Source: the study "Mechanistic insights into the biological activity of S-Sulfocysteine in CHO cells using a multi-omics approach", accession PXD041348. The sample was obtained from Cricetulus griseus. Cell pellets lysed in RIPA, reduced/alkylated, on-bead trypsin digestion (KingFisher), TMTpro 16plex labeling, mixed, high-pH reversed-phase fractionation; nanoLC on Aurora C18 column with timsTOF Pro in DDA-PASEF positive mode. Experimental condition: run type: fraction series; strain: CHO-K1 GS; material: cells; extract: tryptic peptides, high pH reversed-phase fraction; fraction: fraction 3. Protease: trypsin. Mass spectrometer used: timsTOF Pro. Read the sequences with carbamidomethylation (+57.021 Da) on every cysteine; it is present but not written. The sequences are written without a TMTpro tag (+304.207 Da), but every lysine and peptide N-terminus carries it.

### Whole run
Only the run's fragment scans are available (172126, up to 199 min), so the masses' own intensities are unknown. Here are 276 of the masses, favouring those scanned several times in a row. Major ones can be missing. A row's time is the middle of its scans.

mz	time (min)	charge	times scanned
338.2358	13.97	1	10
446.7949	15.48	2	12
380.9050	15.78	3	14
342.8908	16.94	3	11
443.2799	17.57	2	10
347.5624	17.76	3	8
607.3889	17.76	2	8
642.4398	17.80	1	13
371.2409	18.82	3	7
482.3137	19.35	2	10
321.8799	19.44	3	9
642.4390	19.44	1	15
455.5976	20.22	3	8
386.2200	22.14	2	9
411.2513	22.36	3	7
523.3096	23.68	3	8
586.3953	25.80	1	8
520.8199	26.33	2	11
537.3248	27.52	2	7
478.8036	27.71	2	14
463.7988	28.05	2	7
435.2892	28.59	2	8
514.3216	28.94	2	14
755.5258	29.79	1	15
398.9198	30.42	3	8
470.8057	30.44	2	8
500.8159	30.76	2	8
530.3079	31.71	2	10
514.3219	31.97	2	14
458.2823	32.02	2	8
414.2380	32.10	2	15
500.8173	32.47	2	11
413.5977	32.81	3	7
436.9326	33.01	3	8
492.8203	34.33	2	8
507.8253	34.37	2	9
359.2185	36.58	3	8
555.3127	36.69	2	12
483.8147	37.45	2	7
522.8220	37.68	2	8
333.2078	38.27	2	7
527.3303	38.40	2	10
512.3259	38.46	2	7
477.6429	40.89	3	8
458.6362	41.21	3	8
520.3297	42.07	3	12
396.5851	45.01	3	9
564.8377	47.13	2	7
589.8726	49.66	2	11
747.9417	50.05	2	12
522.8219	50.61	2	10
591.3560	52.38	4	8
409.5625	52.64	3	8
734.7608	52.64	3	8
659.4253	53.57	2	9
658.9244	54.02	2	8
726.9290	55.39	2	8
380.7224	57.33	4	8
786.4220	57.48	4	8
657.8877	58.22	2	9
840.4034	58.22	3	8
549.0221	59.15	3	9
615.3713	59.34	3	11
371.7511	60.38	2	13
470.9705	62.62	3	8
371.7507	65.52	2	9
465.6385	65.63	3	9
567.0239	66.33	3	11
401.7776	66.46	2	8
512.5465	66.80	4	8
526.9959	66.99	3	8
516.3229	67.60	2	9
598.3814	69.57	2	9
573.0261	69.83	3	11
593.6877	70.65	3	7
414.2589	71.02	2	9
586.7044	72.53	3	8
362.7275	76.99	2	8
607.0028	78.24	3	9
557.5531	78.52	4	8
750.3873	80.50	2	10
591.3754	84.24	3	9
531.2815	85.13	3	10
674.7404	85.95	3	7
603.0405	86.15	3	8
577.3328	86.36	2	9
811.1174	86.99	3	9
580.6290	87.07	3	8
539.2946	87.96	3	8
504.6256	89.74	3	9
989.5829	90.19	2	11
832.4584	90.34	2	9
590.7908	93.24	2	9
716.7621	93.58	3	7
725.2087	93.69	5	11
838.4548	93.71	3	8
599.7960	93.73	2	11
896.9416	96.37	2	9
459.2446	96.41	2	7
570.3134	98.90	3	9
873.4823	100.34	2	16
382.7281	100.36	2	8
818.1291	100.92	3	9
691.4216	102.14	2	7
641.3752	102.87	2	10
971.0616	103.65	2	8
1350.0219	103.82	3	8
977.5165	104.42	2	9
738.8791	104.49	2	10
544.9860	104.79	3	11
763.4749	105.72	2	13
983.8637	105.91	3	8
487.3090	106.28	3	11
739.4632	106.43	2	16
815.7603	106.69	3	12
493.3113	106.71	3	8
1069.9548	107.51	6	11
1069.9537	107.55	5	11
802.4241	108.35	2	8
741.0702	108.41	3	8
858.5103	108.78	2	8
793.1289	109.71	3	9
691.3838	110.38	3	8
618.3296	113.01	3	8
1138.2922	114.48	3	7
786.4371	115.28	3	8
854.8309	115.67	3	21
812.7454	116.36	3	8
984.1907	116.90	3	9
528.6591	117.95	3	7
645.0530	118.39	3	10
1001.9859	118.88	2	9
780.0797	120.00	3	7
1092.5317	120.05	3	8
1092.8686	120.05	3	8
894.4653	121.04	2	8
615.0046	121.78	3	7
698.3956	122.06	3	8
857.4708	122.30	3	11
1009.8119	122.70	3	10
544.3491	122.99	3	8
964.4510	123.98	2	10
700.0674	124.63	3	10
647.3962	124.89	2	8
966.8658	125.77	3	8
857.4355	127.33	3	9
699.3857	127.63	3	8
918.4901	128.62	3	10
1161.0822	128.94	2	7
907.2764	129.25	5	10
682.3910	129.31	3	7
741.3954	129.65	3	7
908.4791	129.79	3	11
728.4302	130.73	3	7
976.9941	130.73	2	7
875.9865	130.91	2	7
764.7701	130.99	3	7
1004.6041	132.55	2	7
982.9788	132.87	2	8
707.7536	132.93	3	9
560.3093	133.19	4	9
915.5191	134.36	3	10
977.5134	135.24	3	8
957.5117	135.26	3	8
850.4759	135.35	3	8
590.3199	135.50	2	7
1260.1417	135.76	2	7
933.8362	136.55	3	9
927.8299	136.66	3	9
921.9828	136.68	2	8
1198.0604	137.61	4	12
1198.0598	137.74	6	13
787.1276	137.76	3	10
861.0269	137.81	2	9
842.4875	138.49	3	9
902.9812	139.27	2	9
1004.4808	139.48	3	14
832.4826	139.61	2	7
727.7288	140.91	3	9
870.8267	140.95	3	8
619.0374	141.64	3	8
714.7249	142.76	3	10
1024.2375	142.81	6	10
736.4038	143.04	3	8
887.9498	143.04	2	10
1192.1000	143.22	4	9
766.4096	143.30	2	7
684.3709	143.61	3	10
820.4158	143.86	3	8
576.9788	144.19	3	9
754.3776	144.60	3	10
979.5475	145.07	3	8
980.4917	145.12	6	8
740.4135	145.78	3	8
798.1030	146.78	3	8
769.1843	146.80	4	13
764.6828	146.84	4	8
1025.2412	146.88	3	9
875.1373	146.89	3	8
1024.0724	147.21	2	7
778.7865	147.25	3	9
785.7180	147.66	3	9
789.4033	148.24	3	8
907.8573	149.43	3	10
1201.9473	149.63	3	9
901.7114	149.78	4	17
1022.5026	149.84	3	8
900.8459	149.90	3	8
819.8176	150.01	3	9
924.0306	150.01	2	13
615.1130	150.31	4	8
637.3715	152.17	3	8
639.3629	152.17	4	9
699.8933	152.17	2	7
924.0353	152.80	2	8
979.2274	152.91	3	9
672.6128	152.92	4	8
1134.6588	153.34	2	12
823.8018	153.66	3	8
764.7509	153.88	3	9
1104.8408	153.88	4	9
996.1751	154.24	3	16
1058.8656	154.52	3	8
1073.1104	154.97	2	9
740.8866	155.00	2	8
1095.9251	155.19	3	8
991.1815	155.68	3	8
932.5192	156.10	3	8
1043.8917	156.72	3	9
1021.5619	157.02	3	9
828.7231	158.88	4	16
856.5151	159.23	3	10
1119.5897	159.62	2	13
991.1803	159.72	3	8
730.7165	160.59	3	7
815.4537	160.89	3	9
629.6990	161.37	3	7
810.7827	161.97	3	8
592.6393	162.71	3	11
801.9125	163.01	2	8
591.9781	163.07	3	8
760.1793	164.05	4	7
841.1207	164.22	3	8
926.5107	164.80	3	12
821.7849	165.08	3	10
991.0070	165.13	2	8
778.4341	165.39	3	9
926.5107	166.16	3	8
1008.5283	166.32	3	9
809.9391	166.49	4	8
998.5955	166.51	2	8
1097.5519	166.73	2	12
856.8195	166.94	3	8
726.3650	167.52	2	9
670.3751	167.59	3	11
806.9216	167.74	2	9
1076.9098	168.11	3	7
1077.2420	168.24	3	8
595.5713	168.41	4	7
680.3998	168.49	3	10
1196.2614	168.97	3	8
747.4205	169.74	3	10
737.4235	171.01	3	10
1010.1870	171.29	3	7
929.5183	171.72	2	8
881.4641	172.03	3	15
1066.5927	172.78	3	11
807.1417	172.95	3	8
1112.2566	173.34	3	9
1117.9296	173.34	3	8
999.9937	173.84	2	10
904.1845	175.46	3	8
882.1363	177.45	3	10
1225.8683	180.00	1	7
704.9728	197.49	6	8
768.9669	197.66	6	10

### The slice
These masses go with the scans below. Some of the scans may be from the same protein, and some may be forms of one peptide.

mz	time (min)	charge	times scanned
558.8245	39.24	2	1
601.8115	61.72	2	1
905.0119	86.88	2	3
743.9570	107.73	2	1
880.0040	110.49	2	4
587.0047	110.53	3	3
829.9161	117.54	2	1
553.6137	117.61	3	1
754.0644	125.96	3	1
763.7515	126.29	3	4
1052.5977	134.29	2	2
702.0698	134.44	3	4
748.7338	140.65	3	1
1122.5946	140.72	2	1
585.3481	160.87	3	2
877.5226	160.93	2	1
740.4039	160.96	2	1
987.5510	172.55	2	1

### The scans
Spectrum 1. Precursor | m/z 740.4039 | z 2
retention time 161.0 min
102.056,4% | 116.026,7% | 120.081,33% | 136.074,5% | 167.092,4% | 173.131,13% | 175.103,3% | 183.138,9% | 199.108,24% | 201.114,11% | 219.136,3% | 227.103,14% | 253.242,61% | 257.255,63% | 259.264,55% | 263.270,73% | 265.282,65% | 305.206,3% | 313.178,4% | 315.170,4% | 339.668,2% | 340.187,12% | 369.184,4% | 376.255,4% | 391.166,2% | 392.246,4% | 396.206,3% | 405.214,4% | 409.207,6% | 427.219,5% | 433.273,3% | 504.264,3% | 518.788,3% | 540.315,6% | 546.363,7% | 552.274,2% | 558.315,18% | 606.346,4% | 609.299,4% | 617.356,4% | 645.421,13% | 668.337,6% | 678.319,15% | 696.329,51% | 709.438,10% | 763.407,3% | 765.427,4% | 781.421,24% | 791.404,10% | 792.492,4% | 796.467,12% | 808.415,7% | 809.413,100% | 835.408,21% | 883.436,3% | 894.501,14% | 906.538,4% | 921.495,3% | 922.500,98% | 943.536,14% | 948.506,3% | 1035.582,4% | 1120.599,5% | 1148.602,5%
Fragment assignments:
| m/z | ion |
|---|---|
| 219.136 | y2 +SL |
| 558.315 | y5 +PEL |
| 392.246 | b1 +S |
| 552.274 | b2 +C |
| 609.299 | b3 +G |
| 696.329 | b4 +S |
| 809.413 | b5 +L |
| 922.500 | b6 +L |
| 1148.602 | b8 +PE |
| 678.319 | b4-H2O |
| 791.404 | b5-H2O |
| 668.337 | a4 |
| 781.421 | a5 |
| 894.501 | a6 |
| 1120.599 | a8 |
| 340.187 | LPE internal |
| 427.219 | PELS internal |
| 102.056 | imm(E) |
Peptide matches:
1. SCGSLLPELSL - 99%

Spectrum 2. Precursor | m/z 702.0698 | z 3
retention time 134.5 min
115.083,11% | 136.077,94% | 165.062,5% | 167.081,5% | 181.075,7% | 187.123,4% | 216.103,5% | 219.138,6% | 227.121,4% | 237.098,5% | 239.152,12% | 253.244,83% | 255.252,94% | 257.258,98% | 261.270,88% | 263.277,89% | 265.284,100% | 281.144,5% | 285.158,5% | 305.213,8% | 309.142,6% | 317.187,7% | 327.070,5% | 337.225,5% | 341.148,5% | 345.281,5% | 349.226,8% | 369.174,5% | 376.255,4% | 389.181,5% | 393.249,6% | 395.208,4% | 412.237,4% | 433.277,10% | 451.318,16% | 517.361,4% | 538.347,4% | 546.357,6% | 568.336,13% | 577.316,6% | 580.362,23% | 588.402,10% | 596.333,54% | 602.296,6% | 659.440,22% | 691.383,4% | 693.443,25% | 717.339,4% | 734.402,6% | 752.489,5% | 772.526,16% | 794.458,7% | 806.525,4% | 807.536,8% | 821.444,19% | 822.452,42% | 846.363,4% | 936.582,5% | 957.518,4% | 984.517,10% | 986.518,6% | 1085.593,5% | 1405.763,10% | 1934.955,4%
Fragment assignments:
| m/z | ion |
|---|---|
| 451.318 | y1 +K |
| 580.362 | y2 +E |
| 693.443 | y3 +L |
| 806.525 | y4 +I |
| 376.255 | b1 +A |
| 433.277 | b2 +G |
| 596.333 | b3 +Y |
| 821.444 | b5 +PQ |
| 984.517 | b6 +Y |
| 568.336 | a3 |
| 389.181 | YPQ internal |
| 136.077 | imm(Y) |
| 305.213 | tag ion |
Peptide matches:
1. AGYPQYVSQILEK - 99%

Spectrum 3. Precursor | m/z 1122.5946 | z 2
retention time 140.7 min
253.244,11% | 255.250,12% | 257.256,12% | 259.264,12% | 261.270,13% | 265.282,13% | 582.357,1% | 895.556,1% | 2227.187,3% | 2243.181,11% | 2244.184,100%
Fragment assignments:
| m/z | ion |
|---|---|
| 582.357 | y2 +MK |
| 895.556 | y5 +LTV |
| 2244.184 | precursor |
Peptide matches:
1. AGDMENAENILTVMK - 60%

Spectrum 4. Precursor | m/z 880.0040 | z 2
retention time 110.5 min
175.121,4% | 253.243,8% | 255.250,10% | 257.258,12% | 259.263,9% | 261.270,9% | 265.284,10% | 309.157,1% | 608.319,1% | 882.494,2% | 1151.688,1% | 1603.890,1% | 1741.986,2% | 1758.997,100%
Fragment assignments:
| m/z | ion |
|---|---|
| 175.121 | y1 +R |
| 1151.688 | y11 |
| 608.319 | b3 +SES |
| 1758.997 | precursor |
Peptide matches:
1. SESPGGNQALLLLR - 60%

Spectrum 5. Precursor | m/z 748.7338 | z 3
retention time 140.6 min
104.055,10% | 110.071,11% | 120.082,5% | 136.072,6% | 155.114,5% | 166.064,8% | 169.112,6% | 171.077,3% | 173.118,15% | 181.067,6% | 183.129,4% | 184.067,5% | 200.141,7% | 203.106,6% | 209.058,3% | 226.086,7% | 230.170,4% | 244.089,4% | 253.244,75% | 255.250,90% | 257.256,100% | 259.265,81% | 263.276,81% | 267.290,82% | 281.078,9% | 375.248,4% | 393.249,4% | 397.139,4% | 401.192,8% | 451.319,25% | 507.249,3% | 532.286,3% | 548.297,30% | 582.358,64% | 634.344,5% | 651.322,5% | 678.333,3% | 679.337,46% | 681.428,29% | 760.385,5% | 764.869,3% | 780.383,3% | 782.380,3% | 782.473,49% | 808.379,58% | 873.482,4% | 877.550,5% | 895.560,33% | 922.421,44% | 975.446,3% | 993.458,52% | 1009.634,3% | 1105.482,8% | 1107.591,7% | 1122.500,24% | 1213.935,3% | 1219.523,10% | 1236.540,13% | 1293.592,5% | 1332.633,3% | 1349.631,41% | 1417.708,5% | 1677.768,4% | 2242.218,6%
Fragment assignments:
| m/z | ion |
|---|---|
| 451.319 | y1 +K |
| 582.358 | y2 +M |
| 681.428 | y3 +V |
| 782.473 | y4 +T |
| 895.560 | y5 +L |
| 548.297 | b3 +AGD |
| 679.337 | b4 +M |
| 808.379 | b5 +E |
| 922.421 | b6 +N |
| 993.458 | b7 +A |
| 1122.500 | b8 +E |
| 1236.540 | b9 +N |
| 1349.631 | b10 +I |
| 877.550 | y5-H2O |
| 975.446 | b7-H2O |
| 1105.482 | b8-NH3 |
| 1219.523 | b9-NH3 |
| 780.383 | a5 |
Peptide matches:
1. AGDMENAENILTVMK - 99%

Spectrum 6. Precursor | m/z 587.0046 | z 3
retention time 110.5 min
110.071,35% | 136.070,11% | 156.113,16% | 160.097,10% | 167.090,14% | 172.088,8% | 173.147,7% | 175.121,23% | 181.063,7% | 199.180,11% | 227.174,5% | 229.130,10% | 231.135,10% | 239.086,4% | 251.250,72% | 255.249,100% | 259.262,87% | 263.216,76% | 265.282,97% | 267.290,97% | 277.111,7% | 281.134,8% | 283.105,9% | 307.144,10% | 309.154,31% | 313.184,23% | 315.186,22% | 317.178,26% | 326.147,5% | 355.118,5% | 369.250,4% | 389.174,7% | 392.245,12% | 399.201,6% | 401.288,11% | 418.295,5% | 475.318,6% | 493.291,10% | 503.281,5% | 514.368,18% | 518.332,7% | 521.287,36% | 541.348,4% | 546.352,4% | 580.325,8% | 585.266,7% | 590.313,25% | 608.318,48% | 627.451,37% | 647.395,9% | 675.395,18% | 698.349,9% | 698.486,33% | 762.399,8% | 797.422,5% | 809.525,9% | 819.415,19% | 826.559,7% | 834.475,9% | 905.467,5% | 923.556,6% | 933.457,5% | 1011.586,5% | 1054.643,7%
Fragment assignments:
| m/z | ion |
|---|---|
| 175.121 | y1 +R |
| 401.288 | y3 +LL |
| 514.368 | y4 +L |
| 627.451 | y5 +L |
| 698.486 | y6 +A |
| 826.559 | y7 +Q |
| 1054.643 | y10 +GGN |
| 392.245 | b1 +S |
| 521.287 | b2 +E |
| 608.318 | b3 +S |
| 762.399 | b5 +PG |
| 819.415 | b6 +G |
| 933.457 | b7 +N |
| 809.525 | y7-NH3 |
| 923.556 | y8-NH3 |
| 503.281 | b2-H2O |
| 590.313 | b3-H2O |
| 493.291 | a2 |
| 580.325 | a3 |
| 905.467 | a7 |
| 313.184 | QAL internal |
| 326.147 | PGGN internal |
Peptide matches:
1. SESPGGNQALLLLR - 99%

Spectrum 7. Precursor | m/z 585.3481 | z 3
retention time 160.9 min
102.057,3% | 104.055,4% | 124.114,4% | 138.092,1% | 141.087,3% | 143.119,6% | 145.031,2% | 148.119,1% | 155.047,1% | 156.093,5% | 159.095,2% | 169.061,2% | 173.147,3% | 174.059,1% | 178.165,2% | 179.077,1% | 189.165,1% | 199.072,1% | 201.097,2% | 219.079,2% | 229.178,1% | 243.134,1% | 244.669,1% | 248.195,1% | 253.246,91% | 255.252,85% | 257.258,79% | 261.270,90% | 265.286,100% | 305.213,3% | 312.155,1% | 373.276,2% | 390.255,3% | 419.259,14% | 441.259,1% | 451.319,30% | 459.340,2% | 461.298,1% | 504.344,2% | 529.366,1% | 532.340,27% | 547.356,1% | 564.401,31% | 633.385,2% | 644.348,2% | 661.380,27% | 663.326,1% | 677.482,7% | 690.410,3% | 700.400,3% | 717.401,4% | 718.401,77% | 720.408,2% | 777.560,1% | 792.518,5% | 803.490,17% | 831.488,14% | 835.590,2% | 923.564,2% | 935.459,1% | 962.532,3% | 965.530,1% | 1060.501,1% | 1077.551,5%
Fragment assignments:
| m/z | ion |
|---|---|
| 451.319 | y1 +K |
| 564.401 | y2 +L |
| 677.482 | y3 +I |
| 792.518 | y4 +D |
| 923.564 | y5 +M |
| 419.259 | b1 +N |
| 532.340 | b2 +L |
| 661.380 | b3 +E |
| 718.401 | b4 +G |
| 831.488 | b5 +I |
| 962.532 | b6 +M |
| 1077.551 | b7 +D |
| 644.348 | b3-NH3 |
| 700.400 | b4-H2O |
| 504.344 | a2 |
| 633.385 | a3 |
| 690.410 | a4 |
| 803.490 | a5 |
| 104.055 | imm(M) |
| 305.213 | tag ion |
Peptide matches:
1. NLEGIMDILK - 99%

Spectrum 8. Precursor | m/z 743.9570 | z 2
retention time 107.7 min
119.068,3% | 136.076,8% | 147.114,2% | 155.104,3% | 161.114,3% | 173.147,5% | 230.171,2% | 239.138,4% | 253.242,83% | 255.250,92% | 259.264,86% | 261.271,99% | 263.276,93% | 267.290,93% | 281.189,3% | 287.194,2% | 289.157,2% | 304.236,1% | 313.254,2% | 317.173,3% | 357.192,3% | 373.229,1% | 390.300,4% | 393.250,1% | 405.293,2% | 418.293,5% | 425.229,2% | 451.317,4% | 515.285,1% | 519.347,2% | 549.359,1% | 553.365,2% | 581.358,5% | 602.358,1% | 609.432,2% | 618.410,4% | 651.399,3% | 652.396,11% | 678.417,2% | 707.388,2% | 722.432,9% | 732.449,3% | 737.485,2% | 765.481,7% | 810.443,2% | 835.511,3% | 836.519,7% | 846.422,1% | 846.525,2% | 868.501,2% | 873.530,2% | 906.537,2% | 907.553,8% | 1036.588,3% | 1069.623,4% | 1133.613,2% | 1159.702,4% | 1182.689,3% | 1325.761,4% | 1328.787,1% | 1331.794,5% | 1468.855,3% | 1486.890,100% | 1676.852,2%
Fragment assignments:
| m/z | ion |
|---|---|
| 451.317 | y1 +K |
| 651.399 | y3 +AE |
| 722.432 | y4 +A |
| 835.511 | y5 +I |
| 906.537 | y6 +A |
| 1069.623 | y7 +Y |
| 418.293 | b1 +L |
| 581.358 | b2 +Y |
| 652.396 | b3 +A |
| 765.481 | b4 +I |
| 836.519 | b5 +A |
| 907.553 | b6 +A |
| 1036.588 | b7 +E |
| 390.300 | a1 |
| 553.365 | a2 |
| 737.485 | a4 |
| 136.076 | imm(Y) |
Peptide matches:
1. LYAIAAEK - 90%

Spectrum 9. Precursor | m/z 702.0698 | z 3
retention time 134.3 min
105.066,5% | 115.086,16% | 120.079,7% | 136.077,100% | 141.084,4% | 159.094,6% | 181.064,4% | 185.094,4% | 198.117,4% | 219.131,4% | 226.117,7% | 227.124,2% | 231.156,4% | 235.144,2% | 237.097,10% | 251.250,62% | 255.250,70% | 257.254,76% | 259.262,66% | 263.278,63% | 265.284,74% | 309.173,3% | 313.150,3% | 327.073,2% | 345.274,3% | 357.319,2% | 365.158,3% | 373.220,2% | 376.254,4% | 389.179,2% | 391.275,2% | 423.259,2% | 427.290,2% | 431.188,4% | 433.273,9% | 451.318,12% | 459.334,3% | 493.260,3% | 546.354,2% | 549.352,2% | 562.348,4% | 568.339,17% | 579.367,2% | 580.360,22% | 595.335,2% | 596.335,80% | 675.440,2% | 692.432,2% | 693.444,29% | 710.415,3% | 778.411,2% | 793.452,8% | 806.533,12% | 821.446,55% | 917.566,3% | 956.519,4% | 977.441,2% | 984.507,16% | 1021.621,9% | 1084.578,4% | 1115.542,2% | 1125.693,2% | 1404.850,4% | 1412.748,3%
Same precursor as scan 2 and at about the same time. Shared peaks include scan 2's b2, b3, b5, b6, y1, y2, y3 and y4.
Fragment assignments:
| m/z | ion |
|---|---|
| 451.318 | y1 +K |
| 580.360 | y2 +E |
| 693.444 | y3 +L |
| 806.533 | y4 +I |
| 1021.621 | y6 +SQ |
| 376.254 | b1 +A |
| 433.273 | b2 +G |
| 596.335 | b3 +Y |
| 821.446 | b5 +PQ |
| 984.507 | b6 +Y |
| 562.348 | y2-H2O |
| 675.440 | y3-H2O |
| 917.566 | y5-NH3 |
| 568.339 | a3 |
| 793.452 | a5 |
| 956.519 | a6 |
| 389.179 | YPQ internal |
| 136.077 | imm(Y) |
Peptide matches:
1. AGYPQYVSQILEK - 99%

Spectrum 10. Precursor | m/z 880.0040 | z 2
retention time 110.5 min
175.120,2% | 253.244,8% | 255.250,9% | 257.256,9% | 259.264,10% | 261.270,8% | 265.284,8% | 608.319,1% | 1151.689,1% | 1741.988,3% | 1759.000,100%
Fragment assignments:
| m/z | ion |
|---|---|
| 175.120 | y1 +R |
| 1151.689 | y11 |
| 608.319 | b3 +SES |
| 1759.000 | precursor |
Peptide matches:
1. SESPGGNQALLLLR - 60%

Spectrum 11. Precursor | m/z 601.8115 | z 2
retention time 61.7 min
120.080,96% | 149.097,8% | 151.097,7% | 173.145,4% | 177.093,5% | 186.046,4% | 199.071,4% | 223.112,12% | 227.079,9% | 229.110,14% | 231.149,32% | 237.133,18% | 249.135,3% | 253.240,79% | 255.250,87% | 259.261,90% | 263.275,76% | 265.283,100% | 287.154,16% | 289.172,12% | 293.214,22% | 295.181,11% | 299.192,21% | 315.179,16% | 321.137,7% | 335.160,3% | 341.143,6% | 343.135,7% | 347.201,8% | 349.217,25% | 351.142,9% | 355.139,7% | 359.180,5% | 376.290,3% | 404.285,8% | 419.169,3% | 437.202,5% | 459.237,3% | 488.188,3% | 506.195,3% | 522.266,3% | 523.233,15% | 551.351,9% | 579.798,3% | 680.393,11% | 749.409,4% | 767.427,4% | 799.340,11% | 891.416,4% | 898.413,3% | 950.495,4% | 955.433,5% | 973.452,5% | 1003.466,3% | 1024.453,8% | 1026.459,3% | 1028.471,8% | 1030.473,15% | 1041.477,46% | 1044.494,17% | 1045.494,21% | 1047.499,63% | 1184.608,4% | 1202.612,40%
Fragment assignments:
| m/z | ion |
|---|---|
| 523.233 | y4 |
| 799.340 | y6 +FE |
| 404.285 | b1 +V |
| 551.351 | b2 +F |
| 680.393 | b3 +E |
| 767.427 | b4 +S |
| 419.169 | y3-NH3 |
| 749.409 | b4-H2O |
| 376.290 | a1 |
| 1202.612 | precursor |
| 120.080 | imm(F) |
Peptide matches:
1. VFESTCR - 90%

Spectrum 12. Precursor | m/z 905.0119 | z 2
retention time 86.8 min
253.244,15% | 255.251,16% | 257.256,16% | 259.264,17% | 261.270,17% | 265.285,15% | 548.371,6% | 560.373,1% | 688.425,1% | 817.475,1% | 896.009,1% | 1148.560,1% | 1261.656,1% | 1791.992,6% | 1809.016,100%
Fragment assignments:
| m/z | ion |
|---|---|
| 548.371 | y2 +PK |
| 560.373 | b3 +AAL |
| 688.425 | b4 +Q |
| 817.475 | b5 +E |
| 1148.560 | b8 +NGC |
| 1261.656 | b9 +L |
| 896.009 | precursor-H2O++ |
| 1809.016 | precursor |
Peptide matches:
1. AALQENGCLPK - 90%

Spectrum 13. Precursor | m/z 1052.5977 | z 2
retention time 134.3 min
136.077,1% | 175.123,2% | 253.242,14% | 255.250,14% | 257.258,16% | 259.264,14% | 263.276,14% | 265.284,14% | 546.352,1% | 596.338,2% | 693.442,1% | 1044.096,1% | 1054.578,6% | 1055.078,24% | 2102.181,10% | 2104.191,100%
Fragment assignments:
| m/z | ion |
|---|---|
| 693.442 | y3 +LEK |
| 596.338 | b3 +AGY |
| 1044.096 | precursor-NH3++ |
| 2104.191 | precursor |
| 136.077 | imm(Y) |
Peptide matches:
1. AGYPQYVSQILEK - 60%

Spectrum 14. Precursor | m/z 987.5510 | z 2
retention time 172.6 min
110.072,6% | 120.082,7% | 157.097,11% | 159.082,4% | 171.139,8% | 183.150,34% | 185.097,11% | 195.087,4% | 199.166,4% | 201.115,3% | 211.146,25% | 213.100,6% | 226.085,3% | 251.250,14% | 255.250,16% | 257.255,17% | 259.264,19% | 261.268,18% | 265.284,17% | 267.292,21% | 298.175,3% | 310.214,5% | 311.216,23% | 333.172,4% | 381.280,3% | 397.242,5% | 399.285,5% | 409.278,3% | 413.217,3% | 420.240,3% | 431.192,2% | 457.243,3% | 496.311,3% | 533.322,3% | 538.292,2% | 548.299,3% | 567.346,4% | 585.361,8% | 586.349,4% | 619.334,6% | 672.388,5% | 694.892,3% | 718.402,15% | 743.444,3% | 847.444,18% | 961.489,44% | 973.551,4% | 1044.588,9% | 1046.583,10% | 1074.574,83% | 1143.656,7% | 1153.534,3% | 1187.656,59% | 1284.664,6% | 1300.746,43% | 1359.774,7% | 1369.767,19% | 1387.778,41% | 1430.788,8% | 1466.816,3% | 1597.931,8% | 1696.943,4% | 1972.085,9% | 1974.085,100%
Fragment assignments:
| m/z | ion |
|---|---|
| 213.100 | y2 +GH |
| 413.217 | y4 +VT |
| 420.240 | b1 +D |
| 533.322 | b2 +L |
| 973.551 | b6 |
| 1044.588 | b7 +A |
| 1143.656 | b8 +V |
| 195.087 | y2-H2O |
| 1430.788 | b11-H2O |
| 1974.085 | precursor |
| 110.072 | imm(H) |
| 120.082 | imm(F) |
Peptide matches:
1. DLPITEAVFSALVTGH - 55%

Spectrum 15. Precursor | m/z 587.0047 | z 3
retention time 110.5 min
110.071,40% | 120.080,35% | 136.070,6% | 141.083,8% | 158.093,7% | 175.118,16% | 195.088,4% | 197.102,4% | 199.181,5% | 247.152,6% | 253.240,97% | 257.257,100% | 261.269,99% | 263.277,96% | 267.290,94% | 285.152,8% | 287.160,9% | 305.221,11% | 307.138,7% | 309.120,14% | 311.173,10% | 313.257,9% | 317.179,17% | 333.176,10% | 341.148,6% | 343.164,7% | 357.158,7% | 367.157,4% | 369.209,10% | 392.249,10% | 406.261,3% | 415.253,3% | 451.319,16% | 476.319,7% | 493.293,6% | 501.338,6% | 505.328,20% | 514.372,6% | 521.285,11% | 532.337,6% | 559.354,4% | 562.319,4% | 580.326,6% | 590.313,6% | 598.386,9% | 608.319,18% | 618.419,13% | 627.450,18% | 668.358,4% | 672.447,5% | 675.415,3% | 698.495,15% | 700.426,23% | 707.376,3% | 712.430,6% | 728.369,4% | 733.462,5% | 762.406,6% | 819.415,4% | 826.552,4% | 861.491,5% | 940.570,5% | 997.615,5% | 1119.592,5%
Same precursor as scan 6 and at about the same time. The peaks in common include scan 6's b3, b5, b6, y1, y4, y5, y6 and y7.
Fragment assignments:
| m/z | ion |
|---|---|
| 175.118 | y1 +R |
| 514.372 | y4 +LLL |
| 627.450 | y5 +L |
| 698.495 | y6 +A |
| 826.552 | y7 +Q |
| 997.615 | y9 +GN |
| 392.249 | b1 +S |
| 521.285 | b2 +E |
| 608.319 | b3 +S |
| 762.406 | b5 +PG |
| 819.415 | b6 +G |
| 158.093 | y1-NH3 |
| 590.313 | b3-H2O |
| 493.293 | a2 |
| 580.326 | a3 |
Peptide matches:
1. SESPGGNQALLLLR - 90%

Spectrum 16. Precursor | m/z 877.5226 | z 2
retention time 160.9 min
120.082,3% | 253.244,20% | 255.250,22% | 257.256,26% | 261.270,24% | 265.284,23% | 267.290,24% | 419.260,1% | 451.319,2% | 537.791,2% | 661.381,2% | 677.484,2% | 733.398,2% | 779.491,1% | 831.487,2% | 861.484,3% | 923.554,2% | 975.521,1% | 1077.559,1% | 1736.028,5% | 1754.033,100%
Same neutral mass as scan 7, in a different charge state and at about the same time. Recurring here: scan 7's b1, b3, b5, b7, y1, y3 and y5.
Fragment assignments:
| m/z | ion |
|---|---|
| 451.319 | y1 +K |
| 677.484 | y3 +IL |
| 923.554 | y5 +MD |
| 419.260 | b1 +N |
| 661.381 | b3 +LE |
| 831.487 | b5 +GI |
| 1077.559 | b7 +MD |
| 1754.033 | precursor |
Peptide matches:
1. NLEGIMDILK - 90%

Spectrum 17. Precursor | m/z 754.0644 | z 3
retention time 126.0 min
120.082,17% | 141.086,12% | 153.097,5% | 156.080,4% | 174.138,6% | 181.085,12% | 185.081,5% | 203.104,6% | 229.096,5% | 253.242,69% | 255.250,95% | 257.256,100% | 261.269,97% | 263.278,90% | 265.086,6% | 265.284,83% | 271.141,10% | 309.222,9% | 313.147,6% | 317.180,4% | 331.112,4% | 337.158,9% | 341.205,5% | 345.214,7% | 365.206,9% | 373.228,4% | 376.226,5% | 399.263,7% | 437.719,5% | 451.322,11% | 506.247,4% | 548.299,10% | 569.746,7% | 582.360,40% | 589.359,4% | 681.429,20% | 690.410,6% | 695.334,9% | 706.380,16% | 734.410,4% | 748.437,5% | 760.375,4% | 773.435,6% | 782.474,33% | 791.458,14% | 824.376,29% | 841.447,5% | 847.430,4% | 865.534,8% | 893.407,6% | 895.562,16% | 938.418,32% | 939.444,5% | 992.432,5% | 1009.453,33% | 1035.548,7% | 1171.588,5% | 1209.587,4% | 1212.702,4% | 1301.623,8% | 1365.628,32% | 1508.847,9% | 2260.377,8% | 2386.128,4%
Relative to scan 5, the neutral mass is about 15.99 Da heavier. The peaks in common include scan 5's b3, y1, y2, y3, y4 and y5. Moved by the same mass: scan 5's b4 to 695.334, b5 to 824.376, b6 to 938.418, b7 to 1009.453, b10 to 1365.628.
Fragment assignments:
| m/z | ion |
|---|---|
| 451.322 | y1 +K |
| 582.360 | y2 +M |
| 681.429 | y3 +V |
| 782.474 | y4 +T |
| 895.562 | y5 +L |
| 548.299 | b3 +AGD |
| 695.334 | b4 +M[Oxidation] |
| 824.376 | b5 +E |
| 938.418 | b6 +N |
| 1009.453 | b7 +A |
| 1365.628 | b10 +ENI |
| 760.375 | b5-CH4SO |
| 992.432 | b7-NH3 |
| 1301.623 | b10-CH4SO |
Peptide matches:
1. AGDM[Oxidation]ENAENILTVMK - 99%

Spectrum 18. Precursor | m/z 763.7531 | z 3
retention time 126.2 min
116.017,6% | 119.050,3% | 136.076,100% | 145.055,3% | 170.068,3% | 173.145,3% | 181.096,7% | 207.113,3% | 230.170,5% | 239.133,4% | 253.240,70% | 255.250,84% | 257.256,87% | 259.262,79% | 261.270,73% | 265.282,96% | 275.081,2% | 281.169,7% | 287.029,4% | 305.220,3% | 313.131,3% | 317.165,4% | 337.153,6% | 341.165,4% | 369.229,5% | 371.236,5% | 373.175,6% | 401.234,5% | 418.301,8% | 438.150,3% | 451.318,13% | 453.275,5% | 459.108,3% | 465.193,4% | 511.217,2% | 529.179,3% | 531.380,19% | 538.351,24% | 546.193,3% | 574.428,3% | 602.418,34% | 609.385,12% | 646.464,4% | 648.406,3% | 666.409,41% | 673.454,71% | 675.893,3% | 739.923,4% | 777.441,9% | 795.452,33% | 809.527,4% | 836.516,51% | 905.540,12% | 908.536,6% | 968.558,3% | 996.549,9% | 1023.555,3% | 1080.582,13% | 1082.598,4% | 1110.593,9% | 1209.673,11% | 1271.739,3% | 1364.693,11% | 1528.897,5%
Fragment assignments:
| m/z | ion |
|---|---|
| 451.318 | y1 +K |
| 538.351 | y2 +S |
| 609.385 | y3 +A |
| 666.409 | y4 +G |
| 795.452 | y5 +E |
| 908.536 | y6 +I |
| 1023.555 | y7 +D |
| 1080.582 | y8 +G |
| 418.301 | b1 +L |
| 531.380 | b2 +I |
| 602.418 | b3 +A |
| 673.454 | b4 +A |
| 836.516 | b5 +Y |
| 996.549 | b6 +C |
| 1110.593 | b7 +N |
| 1209.673 | b8 +V |
| 648.406 | y4-H2O |
| 777.441 | y5-H2O |
| 1364.693 | b10-NH3 |
| 574.428 | a3 |
| 968.558 | a6 |
| 1082.598 | a7 |
| 275.081 | CN internal |
| 136.076 | imm(Y) |
Peptide matches:
1. LIAAYCNVGDIEGASK - 99%

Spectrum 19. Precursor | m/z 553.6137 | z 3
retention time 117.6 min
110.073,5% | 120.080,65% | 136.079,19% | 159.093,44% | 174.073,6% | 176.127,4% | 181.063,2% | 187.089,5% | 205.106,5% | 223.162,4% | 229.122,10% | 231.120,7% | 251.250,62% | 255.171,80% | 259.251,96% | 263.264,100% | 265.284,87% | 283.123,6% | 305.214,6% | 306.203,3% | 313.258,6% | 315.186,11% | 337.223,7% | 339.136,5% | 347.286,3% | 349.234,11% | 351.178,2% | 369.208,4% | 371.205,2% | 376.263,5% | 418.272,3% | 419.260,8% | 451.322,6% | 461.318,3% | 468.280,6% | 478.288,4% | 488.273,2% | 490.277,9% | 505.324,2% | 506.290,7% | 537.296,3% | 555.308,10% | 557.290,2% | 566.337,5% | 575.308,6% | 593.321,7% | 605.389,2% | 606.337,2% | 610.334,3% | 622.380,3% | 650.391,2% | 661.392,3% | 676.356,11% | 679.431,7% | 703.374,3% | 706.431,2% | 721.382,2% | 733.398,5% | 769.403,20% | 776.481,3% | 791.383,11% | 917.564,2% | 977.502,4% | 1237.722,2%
Fragment assignments:
| m/z | ion |
|---|---|
| 490.277 | y4 |
| 676.356 | y5 +W |
| 791.383 | y6 +D |
| 419.260 | b1 +N |
| 506.290 | b2 +S |
| 593.321 | b3 +S |
| 721.382 | b4 +Q |
| 488.273 | b2-H2O |
| 575.308 | b3-H2O |
| 703.374 | b4-H2O |
| 478.288 | a2 |
| 371.205 | WAL internal |
| 120.080 | imm(F) |
| 159.093 | imm(W) |
| 305.214 | tag ion |
Peptide matches:
1. NSSQFDWALMR - 99%

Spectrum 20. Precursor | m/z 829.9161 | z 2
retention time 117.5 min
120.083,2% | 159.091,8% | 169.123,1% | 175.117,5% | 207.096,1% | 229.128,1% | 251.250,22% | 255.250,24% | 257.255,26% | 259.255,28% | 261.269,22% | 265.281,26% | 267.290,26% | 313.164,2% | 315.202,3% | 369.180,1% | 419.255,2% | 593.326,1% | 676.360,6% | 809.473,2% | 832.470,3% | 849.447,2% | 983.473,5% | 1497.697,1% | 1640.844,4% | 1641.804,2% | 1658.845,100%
The same neutral mass as scan 19, at another charge and at about the same time. The peaks in common include that scan's b1, b3 and y5.
Fragment assignments:
| m/z | ion |
|---|---|
| 175.117 | y1 +R |
| 676.360 | y5 |
| 419.255 | b1 +N |
| 593.326 | b3 +SS |
| 983.473 | b6 +QFD |
| 120.083 | imm(F) |
| 159.091 | imm(W) |
Peptide matches:
1. NSSQFDWALMR - 90%

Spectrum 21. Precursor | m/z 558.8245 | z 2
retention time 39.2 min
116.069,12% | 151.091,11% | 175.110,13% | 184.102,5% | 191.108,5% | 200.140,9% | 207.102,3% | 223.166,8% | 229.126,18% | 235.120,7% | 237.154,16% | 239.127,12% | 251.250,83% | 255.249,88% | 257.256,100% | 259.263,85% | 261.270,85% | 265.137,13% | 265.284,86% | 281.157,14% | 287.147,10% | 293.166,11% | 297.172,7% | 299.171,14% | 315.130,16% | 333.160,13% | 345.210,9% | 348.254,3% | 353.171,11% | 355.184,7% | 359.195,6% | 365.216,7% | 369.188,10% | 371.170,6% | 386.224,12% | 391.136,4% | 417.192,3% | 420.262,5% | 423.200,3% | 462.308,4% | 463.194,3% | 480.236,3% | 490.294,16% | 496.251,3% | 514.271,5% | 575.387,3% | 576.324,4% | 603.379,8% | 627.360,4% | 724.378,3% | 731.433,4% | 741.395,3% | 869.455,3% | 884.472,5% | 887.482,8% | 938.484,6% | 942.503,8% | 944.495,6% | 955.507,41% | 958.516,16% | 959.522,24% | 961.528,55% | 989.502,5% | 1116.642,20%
Fragment assignments:
| m/z | ion |
|---|---|
| 514.271 | y4 |
| 627.360 | y5 +I |
| 741.395 | y6 +N |
| 490.294 | b2 +AN |
| 603.379 | b3 +I |
| 731.433 | b4 +Q |
| 369.188 | y3-NH3 |
| 724.378 | y6-NH3 |
| 348.254 | a1 |
| 462.308 | a2 |
| 575.387 | a3 |
| 1116.642 | precursor |
Peptide matches:
1. ANIQPNR - 90%

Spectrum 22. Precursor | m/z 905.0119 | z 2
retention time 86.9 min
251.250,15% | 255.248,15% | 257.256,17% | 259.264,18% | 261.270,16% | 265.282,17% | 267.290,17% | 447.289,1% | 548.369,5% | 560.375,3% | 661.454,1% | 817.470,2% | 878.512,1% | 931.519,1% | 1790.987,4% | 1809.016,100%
The same precursor as scan 12 and at about the same time. Shared peaks include scan 12's b3, b5 and y2.
Fragment assignments:
| m/z | ion |
|---|---|
| 548.369 | y2 +PK |
| 661.454 | y3 +L |
| 878.512 | y5 +GC |
| 447.289 | b2 +AA |
| 560.375 | b3 +L |
| 817.470 | b5 +QE |
| 931.519 | b6 +N |
| 1809.016 | precursor |
Peptide matches:
1. AALQENGCLPK - 90%

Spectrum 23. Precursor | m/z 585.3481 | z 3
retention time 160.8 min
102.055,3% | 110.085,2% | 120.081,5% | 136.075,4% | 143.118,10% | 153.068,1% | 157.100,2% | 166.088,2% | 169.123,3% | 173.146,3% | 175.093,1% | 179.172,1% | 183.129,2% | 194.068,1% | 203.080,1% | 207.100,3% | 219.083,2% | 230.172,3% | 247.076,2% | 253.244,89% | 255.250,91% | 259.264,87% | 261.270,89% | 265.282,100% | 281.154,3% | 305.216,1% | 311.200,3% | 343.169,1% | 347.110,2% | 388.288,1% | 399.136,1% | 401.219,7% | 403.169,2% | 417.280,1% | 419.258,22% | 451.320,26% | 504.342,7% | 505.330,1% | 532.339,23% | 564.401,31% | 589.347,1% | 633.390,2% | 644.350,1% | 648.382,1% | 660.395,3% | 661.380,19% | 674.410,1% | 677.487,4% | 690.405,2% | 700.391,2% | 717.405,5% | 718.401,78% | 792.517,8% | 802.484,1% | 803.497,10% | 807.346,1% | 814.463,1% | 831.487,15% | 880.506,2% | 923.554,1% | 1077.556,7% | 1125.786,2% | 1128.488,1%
Same precursor as scan 7 and at about the same time. Recurring here: scan 7's b4, b5, b7, y1, y2, y3, y4 and y5.
Fragment assignments:
| m/z | ion |
|---|---|
| 451.320 | y1 +K |
| 564.401 | y2 +L |
| 677.487 | y3 +I |
| 792.517 | y4 +D |
| 923.554 | y5 +M |
| 419.258 | b1 +N |
| 532.339 | b2 +L |
| 661.380 | b3 +E |
| 718.401 | b4 +G |
| 831.487 | b5 +I |
| 1077.556 | b7 +MD |
| 644.350 | b3-NH3 |
| 700.391 | b4-H2O |
| 814.463 | b5-NH3 |
| 504.342 | a2 |
| 633.390 | a3 |
| 690.405 | a4 |
| 803.497 | a5 |
| 102.055 | imm(E) |
| 305.216 | tag ion |
Peptide matches:
1. NLEGIMDILK - 99%

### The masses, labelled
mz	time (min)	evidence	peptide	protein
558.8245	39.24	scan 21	ANIQPNR	Lrpprc
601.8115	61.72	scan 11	VFESTCR	Lrpprc
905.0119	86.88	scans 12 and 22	AALQENGCLPK	Lrpprc
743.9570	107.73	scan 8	LYAIAAEK	Lrpprc
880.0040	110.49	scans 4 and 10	SESPGGNQALLLLR (uncertain)	Lrpprc, if the peptide is right
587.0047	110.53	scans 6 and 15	SESPGGNQALLLLR	Lrpprc
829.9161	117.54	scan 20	NSSQFDWALMR	Lrpprc
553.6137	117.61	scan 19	NSSQFDWALMR	Lrpprc
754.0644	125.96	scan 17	AGDM[Oxidation]ENAENILTVMK	Lrpprc
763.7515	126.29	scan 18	LIAAYCNVGDIEGASK	Lrpprc
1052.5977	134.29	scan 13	AGYPQYVSQILEK (uncertain)	Lrpprc, if the peptide is right
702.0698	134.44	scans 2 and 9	AGYPQYVSQILEK	Lrpprc
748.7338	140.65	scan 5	AGDMENAENILTVMK	Lrpprc
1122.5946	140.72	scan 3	AGDMENAENILTVMK (uncertain)	Lrpprc, if the peptide is right
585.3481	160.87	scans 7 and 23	NLEGIMDILK	Lrpprc
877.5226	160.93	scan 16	NLEGIMDILK	Lrpprc
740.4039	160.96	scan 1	SCGSLLPELSL	Lrpprc
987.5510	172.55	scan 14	DLPITEAVFSALVTGH (uncertain)	Lrpprc, if the peptide is right

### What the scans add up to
- Scans 1, 2, 5, 6, 7, 8, 9, 11, 12, 15, 16, 17, 18, 19, 20, 21, 22 and 23: 11 peptides of Leucine-rich PPR motif-containing protein, mitochondrial (Lrpprc, G3GV47). These scans cover residues 58-65, 78-88, 107-138, 190-196, 202-217, 244-258, 314-326, 453-462 and 492-502 of its 1392 residues. Scans 3, 4, 10, 13 and 14 may belong here too.